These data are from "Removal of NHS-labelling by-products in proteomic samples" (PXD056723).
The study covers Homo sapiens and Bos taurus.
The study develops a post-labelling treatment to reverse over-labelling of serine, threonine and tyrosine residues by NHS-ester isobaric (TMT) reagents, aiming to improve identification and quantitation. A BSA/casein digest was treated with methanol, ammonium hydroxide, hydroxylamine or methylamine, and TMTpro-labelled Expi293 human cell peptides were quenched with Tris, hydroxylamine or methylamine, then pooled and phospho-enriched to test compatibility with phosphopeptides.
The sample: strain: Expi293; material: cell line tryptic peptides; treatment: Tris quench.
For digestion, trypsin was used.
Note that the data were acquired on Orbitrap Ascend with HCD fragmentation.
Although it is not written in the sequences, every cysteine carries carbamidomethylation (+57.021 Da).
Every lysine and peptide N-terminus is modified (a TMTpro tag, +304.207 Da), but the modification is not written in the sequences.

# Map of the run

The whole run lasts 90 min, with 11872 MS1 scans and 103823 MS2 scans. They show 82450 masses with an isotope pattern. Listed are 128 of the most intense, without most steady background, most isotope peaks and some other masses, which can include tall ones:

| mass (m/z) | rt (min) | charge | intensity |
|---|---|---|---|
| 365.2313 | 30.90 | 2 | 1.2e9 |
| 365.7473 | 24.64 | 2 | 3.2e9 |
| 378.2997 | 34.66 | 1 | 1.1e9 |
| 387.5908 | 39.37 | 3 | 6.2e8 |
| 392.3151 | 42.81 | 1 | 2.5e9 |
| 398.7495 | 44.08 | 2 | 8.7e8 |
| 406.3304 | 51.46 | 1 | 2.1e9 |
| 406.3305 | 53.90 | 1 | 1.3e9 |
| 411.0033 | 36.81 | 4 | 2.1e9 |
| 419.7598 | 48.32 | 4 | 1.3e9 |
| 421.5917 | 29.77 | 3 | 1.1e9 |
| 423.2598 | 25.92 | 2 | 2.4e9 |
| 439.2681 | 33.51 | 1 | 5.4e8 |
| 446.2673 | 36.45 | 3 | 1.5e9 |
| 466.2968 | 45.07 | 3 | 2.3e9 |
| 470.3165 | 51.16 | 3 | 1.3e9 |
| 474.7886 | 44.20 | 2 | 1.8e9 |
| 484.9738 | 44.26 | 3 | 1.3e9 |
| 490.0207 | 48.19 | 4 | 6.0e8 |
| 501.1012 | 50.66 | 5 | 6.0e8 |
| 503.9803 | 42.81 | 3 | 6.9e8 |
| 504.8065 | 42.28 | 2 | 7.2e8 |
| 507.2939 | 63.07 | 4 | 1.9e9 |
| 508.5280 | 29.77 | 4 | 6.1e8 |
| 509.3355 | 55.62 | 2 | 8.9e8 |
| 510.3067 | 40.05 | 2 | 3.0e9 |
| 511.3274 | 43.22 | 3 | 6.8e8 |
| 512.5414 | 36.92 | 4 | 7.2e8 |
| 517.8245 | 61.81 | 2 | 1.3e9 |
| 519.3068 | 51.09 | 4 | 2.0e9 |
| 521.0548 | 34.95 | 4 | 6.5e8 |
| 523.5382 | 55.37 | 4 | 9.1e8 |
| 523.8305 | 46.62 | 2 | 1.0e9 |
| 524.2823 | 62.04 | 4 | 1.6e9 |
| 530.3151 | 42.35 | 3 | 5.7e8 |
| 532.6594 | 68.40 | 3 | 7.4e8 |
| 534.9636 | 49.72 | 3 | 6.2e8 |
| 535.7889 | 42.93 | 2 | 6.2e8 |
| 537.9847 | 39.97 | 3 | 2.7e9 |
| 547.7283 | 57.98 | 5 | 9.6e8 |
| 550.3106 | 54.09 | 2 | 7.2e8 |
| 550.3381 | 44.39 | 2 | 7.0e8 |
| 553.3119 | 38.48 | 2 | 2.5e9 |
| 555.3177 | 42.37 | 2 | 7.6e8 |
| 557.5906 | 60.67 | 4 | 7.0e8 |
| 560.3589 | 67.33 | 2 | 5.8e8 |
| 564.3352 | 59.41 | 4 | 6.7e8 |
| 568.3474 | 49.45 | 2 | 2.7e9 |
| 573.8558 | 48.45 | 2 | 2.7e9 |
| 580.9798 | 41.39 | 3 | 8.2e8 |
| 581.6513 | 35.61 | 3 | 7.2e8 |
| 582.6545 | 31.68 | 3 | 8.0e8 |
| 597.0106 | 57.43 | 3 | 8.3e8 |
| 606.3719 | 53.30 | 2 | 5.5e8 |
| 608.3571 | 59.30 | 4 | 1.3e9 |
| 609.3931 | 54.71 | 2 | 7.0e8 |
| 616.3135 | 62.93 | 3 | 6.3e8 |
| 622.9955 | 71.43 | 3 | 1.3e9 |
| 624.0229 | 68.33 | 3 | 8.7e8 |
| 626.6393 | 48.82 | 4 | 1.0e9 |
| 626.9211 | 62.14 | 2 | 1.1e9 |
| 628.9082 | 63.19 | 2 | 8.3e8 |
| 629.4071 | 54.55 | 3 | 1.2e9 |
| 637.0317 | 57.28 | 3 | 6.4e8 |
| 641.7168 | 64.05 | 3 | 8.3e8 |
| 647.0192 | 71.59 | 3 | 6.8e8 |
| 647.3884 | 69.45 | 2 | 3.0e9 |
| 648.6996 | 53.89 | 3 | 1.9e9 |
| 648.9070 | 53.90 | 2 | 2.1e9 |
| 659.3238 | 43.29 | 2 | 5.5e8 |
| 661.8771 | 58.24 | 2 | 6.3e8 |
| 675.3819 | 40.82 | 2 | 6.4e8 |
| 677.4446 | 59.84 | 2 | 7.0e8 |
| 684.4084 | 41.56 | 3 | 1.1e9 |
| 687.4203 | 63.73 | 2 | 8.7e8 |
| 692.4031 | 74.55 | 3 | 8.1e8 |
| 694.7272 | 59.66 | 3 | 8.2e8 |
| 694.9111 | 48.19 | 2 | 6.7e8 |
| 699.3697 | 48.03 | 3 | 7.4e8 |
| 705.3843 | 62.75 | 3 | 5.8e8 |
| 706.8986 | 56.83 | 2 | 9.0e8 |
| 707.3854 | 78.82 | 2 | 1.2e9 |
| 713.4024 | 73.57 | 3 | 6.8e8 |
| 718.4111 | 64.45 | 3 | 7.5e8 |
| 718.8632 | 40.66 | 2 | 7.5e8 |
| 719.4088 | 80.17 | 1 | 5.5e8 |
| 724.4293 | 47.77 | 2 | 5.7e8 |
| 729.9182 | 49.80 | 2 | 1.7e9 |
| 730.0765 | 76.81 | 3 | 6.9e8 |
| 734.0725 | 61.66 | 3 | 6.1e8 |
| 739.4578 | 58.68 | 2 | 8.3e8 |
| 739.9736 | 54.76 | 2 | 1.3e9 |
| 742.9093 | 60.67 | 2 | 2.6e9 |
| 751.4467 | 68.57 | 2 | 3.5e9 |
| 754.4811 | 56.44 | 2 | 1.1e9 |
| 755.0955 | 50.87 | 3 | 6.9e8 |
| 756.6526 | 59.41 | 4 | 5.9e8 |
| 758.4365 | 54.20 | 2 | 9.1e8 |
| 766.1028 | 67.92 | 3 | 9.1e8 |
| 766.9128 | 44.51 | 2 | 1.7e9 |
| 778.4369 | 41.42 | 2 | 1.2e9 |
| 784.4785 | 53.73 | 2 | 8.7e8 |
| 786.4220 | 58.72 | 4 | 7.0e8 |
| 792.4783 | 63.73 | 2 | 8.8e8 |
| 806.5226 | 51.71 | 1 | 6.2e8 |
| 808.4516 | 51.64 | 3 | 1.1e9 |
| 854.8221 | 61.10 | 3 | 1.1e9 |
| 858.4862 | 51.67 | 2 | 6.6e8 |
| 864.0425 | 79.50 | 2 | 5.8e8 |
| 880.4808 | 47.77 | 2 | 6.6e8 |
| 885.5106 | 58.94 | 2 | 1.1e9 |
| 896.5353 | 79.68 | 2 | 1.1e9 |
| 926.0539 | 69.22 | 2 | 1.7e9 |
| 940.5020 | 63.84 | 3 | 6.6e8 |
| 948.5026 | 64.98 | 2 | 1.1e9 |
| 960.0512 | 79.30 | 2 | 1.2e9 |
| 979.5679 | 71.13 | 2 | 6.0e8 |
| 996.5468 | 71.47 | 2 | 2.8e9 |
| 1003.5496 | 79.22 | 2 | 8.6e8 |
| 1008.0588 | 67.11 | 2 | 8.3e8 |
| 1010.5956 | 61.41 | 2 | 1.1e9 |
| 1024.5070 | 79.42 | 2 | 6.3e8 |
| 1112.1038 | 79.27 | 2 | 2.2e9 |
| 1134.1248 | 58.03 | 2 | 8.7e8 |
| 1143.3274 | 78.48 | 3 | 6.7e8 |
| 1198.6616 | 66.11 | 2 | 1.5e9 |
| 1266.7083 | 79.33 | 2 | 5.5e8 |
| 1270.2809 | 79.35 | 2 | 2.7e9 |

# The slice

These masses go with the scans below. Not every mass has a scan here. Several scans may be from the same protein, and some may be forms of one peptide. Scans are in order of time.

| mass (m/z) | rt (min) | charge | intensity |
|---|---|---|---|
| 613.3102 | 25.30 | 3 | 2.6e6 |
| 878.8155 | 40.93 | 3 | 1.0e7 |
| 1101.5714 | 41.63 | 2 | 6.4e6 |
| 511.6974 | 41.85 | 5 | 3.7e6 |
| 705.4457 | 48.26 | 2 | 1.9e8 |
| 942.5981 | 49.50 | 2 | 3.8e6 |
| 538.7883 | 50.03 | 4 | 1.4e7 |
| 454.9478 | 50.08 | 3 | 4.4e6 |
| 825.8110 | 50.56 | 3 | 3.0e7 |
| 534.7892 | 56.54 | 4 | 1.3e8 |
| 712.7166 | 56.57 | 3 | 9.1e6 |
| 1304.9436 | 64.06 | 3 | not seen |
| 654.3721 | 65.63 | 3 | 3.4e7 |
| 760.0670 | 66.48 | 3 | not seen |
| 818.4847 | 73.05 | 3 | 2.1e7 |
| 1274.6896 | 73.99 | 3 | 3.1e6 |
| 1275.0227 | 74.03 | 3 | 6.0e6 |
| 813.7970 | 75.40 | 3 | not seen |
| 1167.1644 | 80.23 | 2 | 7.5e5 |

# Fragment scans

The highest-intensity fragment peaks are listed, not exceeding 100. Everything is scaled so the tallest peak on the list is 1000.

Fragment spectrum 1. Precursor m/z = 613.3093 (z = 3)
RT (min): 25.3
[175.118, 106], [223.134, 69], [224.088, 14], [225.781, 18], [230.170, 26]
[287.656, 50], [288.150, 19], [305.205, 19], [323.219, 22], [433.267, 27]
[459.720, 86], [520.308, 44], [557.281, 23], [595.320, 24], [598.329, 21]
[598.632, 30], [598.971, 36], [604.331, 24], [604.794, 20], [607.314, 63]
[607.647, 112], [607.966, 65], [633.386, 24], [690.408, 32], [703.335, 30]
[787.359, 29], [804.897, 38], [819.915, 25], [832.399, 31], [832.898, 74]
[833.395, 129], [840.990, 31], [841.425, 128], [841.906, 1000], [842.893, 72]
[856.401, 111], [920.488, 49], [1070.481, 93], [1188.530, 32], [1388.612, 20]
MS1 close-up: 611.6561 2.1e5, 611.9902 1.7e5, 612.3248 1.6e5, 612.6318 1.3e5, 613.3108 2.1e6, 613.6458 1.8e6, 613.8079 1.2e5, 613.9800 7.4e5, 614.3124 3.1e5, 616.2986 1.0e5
Sequence: QSIGTENTEENRR
Estimated confidence: 0.99
Assignments: y1 175.118, y3(2+) 223.134, y4(2+) 287.656, b1 433.267, y7(2+) 459.720, b2 520.308, y4-NH3 557.281, precursor-H2O(3+) 607.314, precursor-NH3(3+) 607.647, b3 633.386, b4 690.408, y5 703.335, y6-NH3 787.359, b12(2+) 832.399, b6 920.488, y10-NH3 1188.530, y12-NH3 1388.612

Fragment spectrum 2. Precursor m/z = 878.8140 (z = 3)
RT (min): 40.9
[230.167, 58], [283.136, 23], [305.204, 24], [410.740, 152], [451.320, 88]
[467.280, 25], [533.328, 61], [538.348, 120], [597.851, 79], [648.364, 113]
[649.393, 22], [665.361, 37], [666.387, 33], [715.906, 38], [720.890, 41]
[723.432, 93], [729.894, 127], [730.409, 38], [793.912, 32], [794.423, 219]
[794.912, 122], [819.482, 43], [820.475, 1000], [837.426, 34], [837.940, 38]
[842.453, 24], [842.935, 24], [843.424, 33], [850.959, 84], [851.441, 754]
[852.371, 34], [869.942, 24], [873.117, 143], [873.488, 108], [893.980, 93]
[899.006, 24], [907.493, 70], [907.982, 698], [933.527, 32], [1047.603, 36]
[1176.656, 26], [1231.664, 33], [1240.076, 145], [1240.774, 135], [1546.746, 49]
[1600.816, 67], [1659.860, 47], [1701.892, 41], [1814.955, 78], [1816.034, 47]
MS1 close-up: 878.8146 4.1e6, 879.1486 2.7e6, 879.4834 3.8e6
Sequence: KQAEETYENIPGQSK
Estimated confidence: 0.99
Assignments: internal PGQ 283.136, y5(2+) 410.740, y1 451.320, y6(2+) 467.280, b4(2+) 533.328, y2 538.348, b5(2+) 597.851, b6(2+) 648.364, y3-NH3 649.393, y10(2+) 720.890, y4 723.432, b7(2+) 729.894, b8(2+) 794.423, y5 820.475, b9-H2O(2+) 842.453, b9-NH3(2+) 842.935, b9(2+) 851.441, b10(2+) 907.982, y7 1047.603, y8 1176.656, b9 1701.892, b10 1814.955

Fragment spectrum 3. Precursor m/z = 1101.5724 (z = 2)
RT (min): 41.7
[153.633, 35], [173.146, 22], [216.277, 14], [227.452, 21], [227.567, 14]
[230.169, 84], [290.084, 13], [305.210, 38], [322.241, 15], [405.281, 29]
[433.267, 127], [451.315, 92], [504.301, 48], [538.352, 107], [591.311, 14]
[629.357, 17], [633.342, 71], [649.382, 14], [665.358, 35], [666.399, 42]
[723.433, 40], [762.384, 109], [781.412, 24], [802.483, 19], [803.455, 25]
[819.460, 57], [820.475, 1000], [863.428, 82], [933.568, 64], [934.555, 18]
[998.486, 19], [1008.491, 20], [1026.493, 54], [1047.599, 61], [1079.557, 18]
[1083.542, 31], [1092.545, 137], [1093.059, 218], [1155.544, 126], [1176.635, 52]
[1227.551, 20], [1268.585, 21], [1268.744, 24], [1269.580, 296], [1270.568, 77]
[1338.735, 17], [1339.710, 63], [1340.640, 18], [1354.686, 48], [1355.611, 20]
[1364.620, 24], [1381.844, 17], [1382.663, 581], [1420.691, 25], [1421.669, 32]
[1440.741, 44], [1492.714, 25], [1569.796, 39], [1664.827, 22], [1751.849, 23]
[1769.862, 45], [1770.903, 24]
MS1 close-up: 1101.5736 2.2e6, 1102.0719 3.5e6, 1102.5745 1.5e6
Compared with scan 2, this peptide measures about 432.29 Da lighter. The peaks in common include that scan's y1, y2, y4, y5, y7 and y8. Moved by the same mass: scan 2's b9 to 1269.580 (b8 here), b10 to 1382.663 (b9 here).
Sequence: QAEETYENIPGQSK
Estimated confidence: 0.99
Assignments: tag ion 305.210, a1 405.281, b1 433.267, y1 451.315, b2 504.301, y2 538.352, b3 633.342, y3-NH3 649.382, y3 666.399, y4 723.433, b4 762.384, y5-H2O 802.483, y5-NH3 803.455, y5 820.475, b5 863.428, y6 933.568, b6-H2O 1008.491, b6 1026.493, y7 1047.599, precursor-H2O(2+) 1092.545, precursor-NH3(2+) 1093.059, b7 1155.544, y8 1176.635, b8 1269.580, y9 1339.710, b9 1382.663, y10 1440.741, y11 1569.796, b12 1664.827, b13 1751.849, y13 1769.862

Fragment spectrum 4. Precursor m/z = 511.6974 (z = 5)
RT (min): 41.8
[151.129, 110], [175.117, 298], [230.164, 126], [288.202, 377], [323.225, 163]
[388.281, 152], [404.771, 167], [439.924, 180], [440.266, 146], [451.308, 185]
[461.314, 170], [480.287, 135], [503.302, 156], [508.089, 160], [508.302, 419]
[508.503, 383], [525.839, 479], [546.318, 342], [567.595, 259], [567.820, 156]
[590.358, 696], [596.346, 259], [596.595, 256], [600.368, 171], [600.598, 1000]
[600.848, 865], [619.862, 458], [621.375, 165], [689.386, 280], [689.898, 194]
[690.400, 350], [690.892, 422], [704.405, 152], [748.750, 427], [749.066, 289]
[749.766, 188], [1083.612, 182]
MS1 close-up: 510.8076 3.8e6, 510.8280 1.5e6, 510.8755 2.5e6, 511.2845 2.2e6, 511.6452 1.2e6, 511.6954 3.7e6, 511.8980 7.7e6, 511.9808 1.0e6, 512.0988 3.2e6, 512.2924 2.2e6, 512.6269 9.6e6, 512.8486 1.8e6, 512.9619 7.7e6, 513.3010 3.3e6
Sequence: AKLEEHFKNQELR
Estimated confidence: 0.99
Assignments: y1 175.117, y2 288.202, b2(2+) 404.771, b3(2+) 461.314, precursor-H2O(5+) 508.089, precursor-NH3(5+) 508.302, precursor-NH3(5+) M+1 508.503, b4(2+) 525.839, y6(2+) 546.318, b5(2+) 590.358, y7(2+) 619.862

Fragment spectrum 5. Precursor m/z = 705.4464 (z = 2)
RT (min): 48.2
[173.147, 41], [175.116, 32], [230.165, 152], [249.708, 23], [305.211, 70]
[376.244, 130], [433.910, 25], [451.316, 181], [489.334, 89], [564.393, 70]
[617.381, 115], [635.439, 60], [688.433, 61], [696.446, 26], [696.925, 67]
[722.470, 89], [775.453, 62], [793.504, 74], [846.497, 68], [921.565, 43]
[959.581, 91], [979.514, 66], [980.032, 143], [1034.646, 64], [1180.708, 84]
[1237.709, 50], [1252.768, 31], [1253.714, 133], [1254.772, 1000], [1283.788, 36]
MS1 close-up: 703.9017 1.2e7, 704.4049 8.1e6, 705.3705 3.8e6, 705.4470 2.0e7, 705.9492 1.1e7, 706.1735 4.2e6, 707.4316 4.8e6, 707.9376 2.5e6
Sequence: ALQASALK
Estimated confidence: 0.99
Assignments: tag ion 305.211, b1 376.244, y1 451.316, b2 489.334, y2 564.393, y3 635.439, b4 688.433, precursor-H2O(2+) 696.446, y4 722.470, b5 775.453, y5 793.504, b6 846.497, y6 921.565, b7 959.581, y7 1034.646

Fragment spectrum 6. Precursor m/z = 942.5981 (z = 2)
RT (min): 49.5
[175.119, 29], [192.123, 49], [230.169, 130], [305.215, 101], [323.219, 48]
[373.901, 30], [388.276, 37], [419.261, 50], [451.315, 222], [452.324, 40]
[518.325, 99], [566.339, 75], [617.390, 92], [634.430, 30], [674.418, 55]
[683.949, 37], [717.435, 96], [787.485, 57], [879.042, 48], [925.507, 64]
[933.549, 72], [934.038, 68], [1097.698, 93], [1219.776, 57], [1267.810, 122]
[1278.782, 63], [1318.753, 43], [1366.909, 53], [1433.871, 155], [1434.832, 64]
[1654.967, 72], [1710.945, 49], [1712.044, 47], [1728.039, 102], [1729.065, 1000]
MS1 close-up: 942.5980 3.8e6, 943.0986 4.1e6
Sequence: GGVVGIKVDK
Estimated confidence: 0.99
Assignments: b2 419.261, y1 451.315, b3 518.325, y2 566.339, b4 617.390, b5 674.418, y7(2+) 683.949, b9(2+) 717.435, b6 787.485, y4 1097.698, b7 1219.776, y6 1267.810, y7 1366.909, b9 1433.871

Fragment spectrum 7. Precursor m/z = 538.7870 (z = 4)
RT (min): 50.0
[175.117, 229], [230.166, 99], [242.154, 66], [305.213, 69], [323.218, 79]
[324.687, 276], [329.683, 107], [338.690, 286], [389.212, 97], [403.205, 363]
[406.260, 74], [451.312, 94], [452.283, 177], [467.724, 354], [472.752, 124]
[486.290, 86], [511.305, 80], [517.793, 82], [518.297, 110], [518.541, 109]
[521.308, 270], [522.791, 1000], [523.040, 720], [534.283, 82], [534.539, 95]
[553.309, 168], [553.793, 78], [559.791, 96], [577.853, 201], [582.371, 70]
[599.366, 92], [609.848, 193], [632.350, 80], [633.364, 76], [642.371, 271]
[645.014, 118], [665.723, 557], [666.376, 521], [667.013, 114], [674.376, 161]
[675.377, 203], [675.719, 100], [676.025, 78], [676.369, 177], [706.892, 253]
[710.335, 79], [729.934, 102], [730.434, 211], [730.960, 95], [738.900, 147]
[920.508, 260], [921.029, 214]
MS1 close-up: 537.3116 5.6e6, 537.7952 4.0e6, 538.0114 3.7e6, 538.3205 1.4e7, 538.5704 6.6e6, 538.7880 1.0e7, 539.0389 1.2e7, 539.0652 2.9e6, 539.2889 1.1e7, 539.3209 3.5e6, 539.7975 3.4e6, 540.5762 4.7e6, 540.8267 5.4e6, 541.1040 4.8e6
Sequence: FSHEEIAM(+15.99)ATVTALRR
Estimated confidence: 0.90
Assignments: y1 175.117, tag ion 305.213, b3-H2O(2+) 329.683, b3(2+) 338.690, b4(2+) 403.205, b1 452.283, y9(2+) 517.793, b2-H2O 521.308, precursor-CH4SO(4+) 522.791, precursor-CH4SO(4+) M+1 523.040, precursor-H2O(4+) 534.283, precursor-NH3(4+) 534.539, y10(2+) 553.309, b7(2+) 559.791, y11-CH4SO(2+) 577.853, y5-NH3 599.366, y11(2+) 609.848, y12-CH4SO(2+) 642.371, y12(2+) 674.376, b3 676.369, y13-CH4SO(2+) 706.892, b10-H2O(2+) 710.335, y13(2+) 738.900

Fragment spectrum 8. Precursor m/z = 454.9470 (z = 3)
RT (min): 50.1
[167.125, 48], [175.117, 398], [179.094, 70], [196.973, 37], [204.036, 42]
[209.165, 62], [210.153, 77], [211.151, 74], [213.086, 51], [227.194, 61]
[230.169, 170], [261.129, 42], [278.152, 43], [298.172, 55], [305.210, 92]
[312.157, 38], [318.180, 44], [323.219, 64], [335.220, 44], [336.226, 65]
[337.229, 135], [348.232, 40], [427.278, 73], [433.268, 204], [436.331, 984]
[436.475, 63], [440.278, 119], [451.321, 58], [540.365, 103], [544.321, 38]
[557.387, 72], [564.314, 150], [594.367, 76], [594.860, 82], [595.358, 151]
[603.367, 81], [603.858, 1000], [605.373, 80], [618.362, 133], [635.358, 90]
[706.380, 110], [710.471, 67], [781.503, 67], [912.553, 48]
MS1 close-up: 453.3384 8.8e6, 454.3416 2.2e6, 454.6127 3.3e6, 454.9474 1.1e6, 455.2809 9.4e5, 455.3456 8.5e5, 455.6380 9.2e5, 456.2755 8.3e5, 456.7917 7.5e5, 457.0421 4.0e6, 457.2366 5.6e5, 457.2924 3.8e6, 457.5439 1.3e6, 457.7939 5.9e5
Sequence: QMAAVLLRR at M+1
Estimated confidence: 0.99
Assignments: y1 175.117, y3-NH3 427.278, b1 433.268, y4-NH3 540.365, y4 557.387, b2 564.314, b8(2+) 594.367, b3 635.358, b4 706.380, y6-NH3 710.471, y7-NH3 781.503, y8-NH3 912.553

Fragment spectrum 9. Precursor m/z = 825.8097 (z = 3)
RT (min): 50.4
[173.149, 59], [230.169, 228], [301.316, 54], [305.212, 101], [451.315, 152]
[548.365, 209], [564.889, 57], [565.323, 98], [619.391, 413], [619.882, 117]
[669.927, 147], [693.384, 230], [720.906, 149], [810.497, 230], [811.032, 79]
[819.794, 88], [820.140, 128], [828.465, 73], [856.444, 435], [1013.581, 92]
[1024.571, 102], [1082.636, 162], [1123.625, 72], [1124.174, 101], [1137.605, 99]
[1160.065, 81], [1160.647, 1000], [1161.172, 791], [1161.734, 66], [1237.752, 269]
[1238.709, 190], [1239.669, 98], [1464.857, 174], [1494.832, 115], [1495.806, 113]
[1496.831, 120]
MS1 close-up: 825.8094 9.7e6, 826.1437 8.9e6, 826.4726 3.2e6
Sequence: PYQYPALTPEQKK
Estimated confidence: 0.99
Assignments: tag ion 305.212, y1 451.315, b2 565.323, y5(2+) 619.391, b3 693.384, y9(2+) 810.497, precursor-H2O(3+) 819.794, precursor-NH3(3+) 820.140, b4 856.444, b7 1137.605, y5 1237.752

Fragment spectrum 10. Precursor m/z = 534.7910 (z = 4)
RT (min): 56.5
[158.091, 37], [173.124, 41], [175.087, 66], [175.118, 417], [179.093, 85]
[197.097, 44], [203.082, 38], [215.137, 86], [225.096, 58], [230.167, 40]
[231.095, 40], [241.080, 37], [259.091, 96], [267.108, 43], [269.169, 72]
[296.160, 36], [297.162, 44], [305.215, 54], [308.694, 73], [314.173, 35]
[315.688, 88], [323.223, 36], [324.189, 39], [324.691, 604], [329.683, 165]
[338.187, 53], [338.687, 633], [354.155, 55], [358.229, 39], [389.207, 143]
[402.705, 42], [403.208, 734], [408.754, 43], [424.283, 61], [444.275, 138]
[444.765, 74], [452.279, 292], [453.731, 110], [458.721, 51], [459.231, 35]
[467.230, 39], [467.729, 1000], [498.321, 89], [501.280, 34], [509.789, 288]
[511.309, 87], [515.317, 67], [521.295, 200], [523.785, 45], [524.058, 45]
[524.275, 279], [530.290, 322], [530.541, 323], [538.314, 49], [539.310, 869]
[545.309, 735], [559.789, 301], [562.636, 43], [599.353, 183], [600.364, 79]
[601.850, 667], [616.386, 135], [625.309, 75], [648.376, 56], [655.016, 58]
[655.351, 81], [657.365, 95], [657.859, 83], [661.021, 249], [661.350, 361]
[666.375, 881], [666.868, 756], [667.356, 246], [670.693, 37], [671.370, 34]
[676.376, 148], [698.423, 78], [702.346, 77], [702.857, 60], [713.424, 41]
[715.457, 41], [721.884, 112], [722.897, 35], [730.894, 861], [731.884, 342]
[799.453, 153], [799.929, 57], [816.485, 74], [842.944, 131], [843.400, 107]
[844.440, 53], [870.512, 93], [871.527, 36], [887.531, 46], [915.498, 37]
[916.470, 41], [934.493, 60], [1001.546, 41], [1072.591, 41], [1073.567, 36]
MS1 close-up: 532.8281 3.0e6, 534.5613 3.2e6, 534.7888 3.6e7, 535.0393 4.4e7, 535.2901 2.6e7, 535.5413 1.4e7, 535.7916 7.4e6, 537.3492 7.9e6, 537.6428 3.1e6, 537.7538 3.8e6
Against scan 7, the neutral mass is about 15.98 Da lighter. Recurring here: scan 7's b1, b3, b3(2+), b4(2+), b7(2+) and y1. Shifted by that mass, divided by the ion's charge: that scan's y9(2+) to 509.789, y10(2+) to 545.309, y11(2+) to 601.850, y12(2+) to 666.375, y13(2+) to 730.894.
Sequence: FSHEEIAMATVTALRR
Estimated confidence: 0.99
Assignments: y1-NH3 158.091, internal AM-CO 175.087, y1 175.118, internal AM 203.082, internal SH 225.096, internal EE-CO 231.095, internal EE-H2O 241.080, internal EE 259.091, internal HE 267.108, tag ion 305.215, y5(2+) 308.694, b3-H2O(2+) 329.683, b3(2+) 338.687, y6(2+) 358.229, b4(2+) 403.208, y7(2+) 408.754, a1 424.283, y8(2+) 444.275, b1 452.279, b5-H2O(2+) 458.721, b5(2+) 467.729, y9-NH3(2+) 501.280, y9(2+) 509.789, a2 511.309, b2-H2O 521.295, b6(2+) 524.275, precursor-H2O(4+) 530.290, precursor-NH3(4+) 530.541, b2 539.310, y10(2+) 545.309, b7(2+) 559.789, y5-NH3 599.353, y11(2+) 601.850, y5 616.386, b8(2+) 625.309, a3 648.376, y12-H2O(2+) 657.365, y12-NH3(2+) 657.859, y12(2+) 666.375, b3 676.376, y6-NH3 698.423, b10-H2O(2+) 702.346, y6 715.457, y13-H2O(2+) 721.884, y13(2+) 730.894, y7 816.485, y15(2+) 842.944, y8-NH3 870.512, y8 887.531, y9-NH3 1001.546, y10-NH3 1072.591

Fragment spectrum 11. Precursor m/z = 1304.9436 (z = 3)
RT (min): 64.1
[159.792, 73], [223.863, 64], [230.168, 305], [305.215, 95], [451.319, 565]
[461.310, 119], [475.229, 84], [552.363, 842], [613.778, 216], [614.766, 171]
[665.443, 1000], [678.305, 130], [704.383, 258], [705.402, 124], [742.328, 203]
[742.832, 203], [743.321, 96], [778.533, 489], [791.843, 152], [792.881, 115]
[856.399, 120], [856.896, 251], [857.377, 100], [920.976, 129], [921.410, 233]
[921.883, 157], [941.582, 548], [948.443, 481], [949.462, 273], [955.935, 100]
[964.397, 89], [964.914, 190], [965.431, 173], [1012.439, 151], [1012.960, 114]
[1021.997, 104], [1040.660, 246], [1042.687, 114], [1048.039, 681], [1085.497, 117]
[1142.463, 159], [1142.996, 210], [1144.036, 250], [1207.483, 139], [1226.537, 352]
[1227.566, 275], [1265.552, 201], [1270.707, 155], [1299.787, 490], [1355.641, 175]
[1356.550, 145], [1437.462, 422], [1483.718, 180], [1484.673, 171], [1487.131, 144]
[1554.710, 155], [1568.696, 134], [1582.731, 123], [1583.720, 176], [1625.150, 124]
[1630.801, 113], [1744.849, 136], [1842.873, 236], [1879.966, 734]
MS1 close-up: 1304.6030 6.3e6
Sequence: RQDEDYDEQ(+0.98)VEESLQDEDDNDVYILTK
Estimated confidence: 0.30
Also possible: RQDEDYDEQVEESLQDEDDNDVYILTK at M+1 (confidence 0.20); RQDEDYDEQVEESLQDEDDN(+0.98)DVYILTK (confidence 0.10); RQDEDYDEQVEESLQ(+0.98)DEDDNDVYILTK (confidence 0.05); none of these (confidence 0.35)
Assignments, assuming the first: tag ion 305.215, y1 451.319, b1 461.310, y2 552.363, b7(2+) 613.778, y3 665.443, b8(2+) 678.305, b9(2+) 742.832, y4 778.533, b11(2+) 856.896, b12(2+) 921.410, y5 941.582, b13(2+) 964.914, b14-H2O(2+) 1012.439, b14-NH3(2+) 1012.960, y6 1040.660, b15(2+) 1085.497, b16(2+) 1142.996, b7 1226.537, b9 1484.673, b10 1583.720

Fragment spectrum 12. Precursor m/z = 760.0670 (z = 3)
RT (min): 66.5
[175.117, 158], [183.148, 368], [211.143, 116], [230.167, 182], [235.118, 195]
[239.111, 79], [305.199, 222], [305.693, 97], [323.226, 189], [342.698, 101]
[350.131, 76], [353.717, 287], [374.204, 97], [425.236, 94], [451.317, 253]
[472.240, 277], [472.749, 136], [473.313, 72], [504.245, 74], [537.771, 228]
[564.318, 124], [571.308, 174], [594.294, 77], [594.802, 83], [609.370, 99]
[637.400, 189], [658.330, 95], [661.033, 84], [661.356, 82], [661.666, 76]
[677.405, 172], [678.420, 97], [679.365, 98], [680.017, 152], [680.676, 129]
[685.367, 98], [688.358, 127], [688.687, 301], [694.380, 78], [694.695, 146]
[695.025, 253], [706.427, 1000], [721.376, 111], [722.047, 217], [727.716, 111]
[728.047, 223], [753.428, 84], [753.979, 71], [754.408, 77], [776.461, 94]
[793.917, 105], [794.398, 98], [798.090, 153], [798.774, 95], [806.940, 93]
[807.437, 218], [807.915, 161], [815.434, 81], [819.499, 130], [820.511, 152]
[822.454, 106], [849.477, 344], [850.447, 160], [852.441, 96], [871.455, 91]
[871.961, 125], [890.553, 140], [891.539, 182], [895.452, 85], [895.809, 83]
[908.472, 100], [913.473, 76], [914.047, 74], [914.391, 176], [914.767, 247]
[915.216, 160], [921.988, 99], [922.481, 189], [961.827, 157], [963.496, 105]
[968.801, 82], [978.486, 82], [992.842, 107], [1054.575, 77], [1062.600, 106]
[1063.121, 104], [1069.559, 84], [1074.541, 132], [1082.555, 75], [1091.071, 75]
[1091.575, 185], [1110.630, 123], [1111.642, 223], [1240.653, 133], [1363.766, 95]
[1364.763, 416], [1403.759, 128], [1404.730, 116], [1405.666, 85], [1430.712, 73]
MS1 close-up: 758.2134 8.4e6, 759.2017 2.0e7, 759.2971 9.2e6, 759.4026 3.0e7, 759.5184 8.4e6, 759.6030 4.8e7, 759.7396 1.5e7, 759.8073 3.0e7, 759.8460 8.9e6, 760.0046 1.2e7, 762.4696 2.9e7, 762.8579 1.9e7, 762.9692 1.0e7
Sequence: EHIMQMLQNPDWK
Estimated confidence: 0.90
Assignments: b3(2+) 342.698, y4(2+) 425.236, y1 451.317, b6(2+) 537.771, b2 571.308, y2 637.400, b8(2+) 658.330, precursor-NH3(3+) 754.408, b4 815.434, y4 849.477, b6 1074.541, y6 1091.575

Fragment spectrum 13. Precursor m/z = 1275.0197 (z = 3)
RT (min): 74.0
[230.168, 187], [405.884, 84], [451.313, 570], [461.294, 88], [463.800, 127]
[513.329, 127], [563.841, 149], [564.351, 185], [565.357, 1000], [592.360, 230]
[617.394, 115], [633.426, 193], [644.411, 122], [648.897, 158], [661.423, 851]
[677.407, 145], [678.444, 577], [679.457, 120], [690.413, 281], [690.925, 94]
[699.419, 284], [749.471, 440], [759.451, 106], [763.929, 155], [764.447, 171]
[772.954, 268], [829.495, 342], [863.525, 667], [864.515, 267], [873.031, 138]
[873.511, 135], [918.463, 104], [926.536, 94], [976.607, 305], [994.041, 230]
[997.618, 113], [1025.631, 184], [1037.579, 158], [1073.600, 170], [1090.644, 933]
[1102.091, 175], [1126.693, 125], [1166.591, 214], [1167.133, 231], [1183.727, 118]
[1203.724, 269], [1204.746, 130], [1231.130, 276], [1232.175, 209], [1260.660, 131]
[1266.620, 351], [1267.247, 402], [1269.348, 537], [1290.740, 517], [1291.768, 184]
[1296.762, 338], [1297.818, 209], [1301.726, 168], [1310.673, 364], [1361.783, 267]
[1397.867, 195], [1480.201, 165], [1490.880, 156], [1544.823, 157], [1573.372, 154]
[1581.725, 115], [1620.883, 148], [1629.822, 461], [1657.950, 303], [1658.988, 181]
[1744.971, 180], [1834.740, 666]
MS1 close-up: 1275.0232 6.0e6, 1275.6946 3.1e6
Sequence: RTVPPAVTGITFLSGGQSEEEASINLNAINK at M+1
Estimated confidence: 0.99
Assignments: y1 451.313, b7(2+) 513.329, b8(2+) 563.841, y2 565.357, b9(2+) 592.360, a3 633.426, b3-NH3 644.411, b10(2+) 648.897, b3 661.423, y3 678.444, b11-H2O(2+) 690.413, b11-NH3(2+) 690.925, b11(2+) 699.419, y4 749.471, b12-NH3(2+) 764.447, b12(2+) 772.954, b13(2+) 829.495, y5 863.525, b14-NH3(2+) 864.515, b14(2+) 873.031, y14(2+) 918.463, y6 976.607, b17(2+) 994.041, b7 1025.631, b18(2+) 1037.579, y7-NH3 1073.600, y7 1090.644, b19(2+) 1102.091, b8 1126.693, b9 1183.727, y8 1203.724, b21(2+) 1231.130, y9 1290.740, b10 1296.762, y10 1361.783, b11 1397.867, b29-NH3(2+) 1620.883, b13 1657.950

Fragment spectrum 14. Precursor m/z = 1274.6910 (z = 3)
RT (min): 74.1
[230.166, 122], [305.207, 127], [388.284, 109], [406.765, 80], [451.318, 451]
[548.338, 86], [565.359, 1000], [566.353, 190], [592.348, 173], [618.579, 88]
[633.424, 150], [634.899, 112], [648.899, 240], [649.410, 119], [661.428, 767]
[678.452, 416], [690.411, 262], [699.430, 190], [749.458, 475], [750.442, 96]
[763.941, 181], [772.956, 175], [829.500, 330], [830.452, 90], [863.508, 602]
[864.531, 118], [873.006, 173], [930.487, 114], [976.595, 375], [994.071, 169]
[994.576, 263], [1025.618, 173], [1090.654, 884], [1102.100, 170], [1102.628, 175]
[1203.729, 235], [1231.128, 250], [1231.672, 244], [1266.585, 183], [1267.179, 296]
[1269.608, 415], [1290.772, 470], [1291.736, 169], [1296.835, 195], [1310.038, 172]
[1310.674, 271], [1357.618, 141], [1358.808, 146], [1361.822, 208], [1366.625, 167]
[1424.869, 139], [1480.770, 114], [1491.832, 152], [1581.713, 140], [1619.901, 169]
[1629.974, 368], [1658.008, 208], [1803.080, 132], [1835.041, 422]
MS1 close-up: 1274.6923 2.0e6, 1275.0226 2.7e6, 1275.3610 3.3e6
Sequence: RTVPPAVTGITFLSGGQSEEEASINLNAINK
Estimated confidence: 0.99
Assignments: y1 451.318, y2-NH3 548.338, y2 565.359, b9(2+) 592.348, b10(2+) 648.899, b3 661.428, y3 678.452, b11-H2O(2+) 690.411, b11(2+) 699.430, b12-H2O(2+) 763.941, b12(2+) 772.956, b13(2+) 829.500, b14(2+) 873.006, y6 976.595, b17(2+) 994.071, b17(2+) M+1 994.576, y7 1090.654, b19(2+) 1102.100, y8 1203.729, b21(2+) 1231.128, y9 1290.772, y10 1361.822, y12 1619.901, b13 1658.008

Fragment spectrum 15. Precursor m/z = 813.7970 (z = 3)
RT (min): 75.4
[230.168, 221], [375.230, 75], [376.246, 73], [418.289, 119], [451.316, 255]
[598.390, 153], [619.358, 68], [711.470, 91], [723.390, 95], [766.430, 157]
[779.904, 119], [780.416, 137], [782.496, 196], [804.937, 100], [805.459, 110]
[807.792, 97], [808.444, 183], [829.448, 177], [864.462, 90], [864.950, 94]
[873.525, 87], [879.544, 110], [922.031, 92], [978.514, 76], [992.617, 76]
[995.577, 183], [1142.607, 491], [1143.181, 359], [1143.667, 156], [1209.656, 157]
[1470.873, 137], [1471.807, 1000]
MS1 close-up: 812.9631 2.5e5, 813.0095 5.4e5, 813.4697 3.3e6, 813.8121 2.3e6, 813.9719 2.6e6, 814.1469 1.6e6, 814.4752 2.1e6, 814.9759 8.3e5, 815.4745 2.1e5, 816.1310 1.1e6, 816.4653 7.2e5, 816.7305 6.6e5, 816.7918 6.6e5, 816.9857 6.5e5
Sequence: ATAAFILAN(+0.98)EHNVALFK
Estimated confidence: 0.50
Also possible: ATAAFILANEHN(+0.98)VALFK (confidence 0.30); ATAAFILANEHNVALFK at M+1 (confidence 0.10)
Assignments, assuming the first: b1 376.246, y1 451.316, y2 598.390, b4 619.358, y3 711.470, b5 766.430, b12(2+) 779.904, y4 782.496, precursor-H2O(3+) 807.792, b13(2+) 829.448, b14(2+) 864.950, b7 992.617

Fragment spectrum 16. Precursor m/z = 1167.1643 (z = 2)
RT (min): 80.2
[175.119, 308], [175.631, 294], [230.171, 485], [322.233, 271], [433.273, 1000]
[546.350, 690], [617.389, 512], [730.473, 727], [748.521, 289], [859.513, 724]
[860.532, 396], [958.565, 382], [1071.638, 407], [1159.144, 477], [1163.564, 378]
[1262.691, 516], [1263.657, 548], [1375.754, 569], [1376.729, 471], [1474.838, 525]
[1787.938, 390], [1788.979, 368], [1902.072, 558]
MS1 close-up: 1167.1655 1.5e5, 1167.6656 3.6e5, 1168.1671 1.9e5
Sequence: QLALEVIVTLSETAAAMLR
Estimated confidence: 0.90
Assignments: y1 175.119, b1 433.273, b2 546.350, b3 617.389, b4 730.473, b5 859.513, b6 958.565, y12 1262.691, y13 1375.754, y14 1474.838

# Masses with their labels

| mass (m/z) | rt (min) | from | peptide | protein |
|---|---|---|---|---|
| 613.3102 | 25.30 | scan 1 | QSIGTENTEENRR | ALDOA |
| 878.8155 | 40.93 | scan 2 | KQAEETYENIPGQSK | IPO5 |
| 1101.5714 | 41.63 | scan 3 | QAEETYENIPGQSK | IPO5 |
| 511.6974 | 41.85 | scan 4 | AKLEEHFKNQELR | IPO5 |
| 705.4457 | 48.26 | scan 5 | ALQASALK | ALDOA |
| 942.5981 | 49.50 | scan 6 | GGVVGIKVDK | ALDOA |
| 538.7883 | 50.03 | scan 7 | FSHEEIAM(+15.99)ATVTALRR | ALDOA |
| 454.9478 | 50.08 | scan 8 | QMAAVLLRR at M+1 | IPO5 |
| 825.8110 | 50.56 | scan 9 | PYQYPALTPEQKK | ALDOA |
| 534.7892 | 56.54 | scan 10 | FSHEEIAMATVTALRR | ALDOA |
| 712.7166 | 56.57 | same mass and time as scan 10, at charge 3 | FSHEEIAMATVTALRR | ALDOA |
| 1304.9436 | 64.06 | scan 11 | RQDEDYDEQ(+0.98)VEESLQDEDDNDVYILTK (only a guess) | IPO5, if the peptide is right |
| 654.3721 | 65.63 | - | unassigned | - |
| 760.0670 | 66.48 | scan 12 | EHIMQMLQNPDWK | IPO5 |
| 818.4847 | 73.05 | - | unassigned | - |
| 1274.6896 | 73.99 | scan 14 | RTVPPAVTGITFLSGGQSEEEASINLNAINK | ALDOA |
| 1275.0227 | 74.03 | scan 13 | RTVPPAVTGITFLSGGQSEEEASINLNAINK at M+1 | ALDOA |
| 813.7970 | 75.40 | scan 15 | ATAAFILAN(+0.98)EHNVALFK (modification uncertain) | IPO5 |
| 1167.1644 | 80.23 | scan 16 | QLALEVIVTLSETAAAMLR | IPO5 |

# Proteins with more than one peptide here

- Scans 1, 5, 6, 7, 9, 10, 13 and 14: 6 peptides of Fructose-bisphosphate aldolase A (ALDOA, P04075). These scans cover residues 2-14, 45-57, 102-111, 244-289 and 305-312 of its 364 residues.
- Scans 2, 3, 4, 8, 12, 15 and 16: 7 peptides of Importin-5 (IPO5, O00410). These scans cover residues 27-41, 60-68, 196-212, 277-295, 361-373 and 799-811 of its 1097 residues. Scan 11 may belong here too.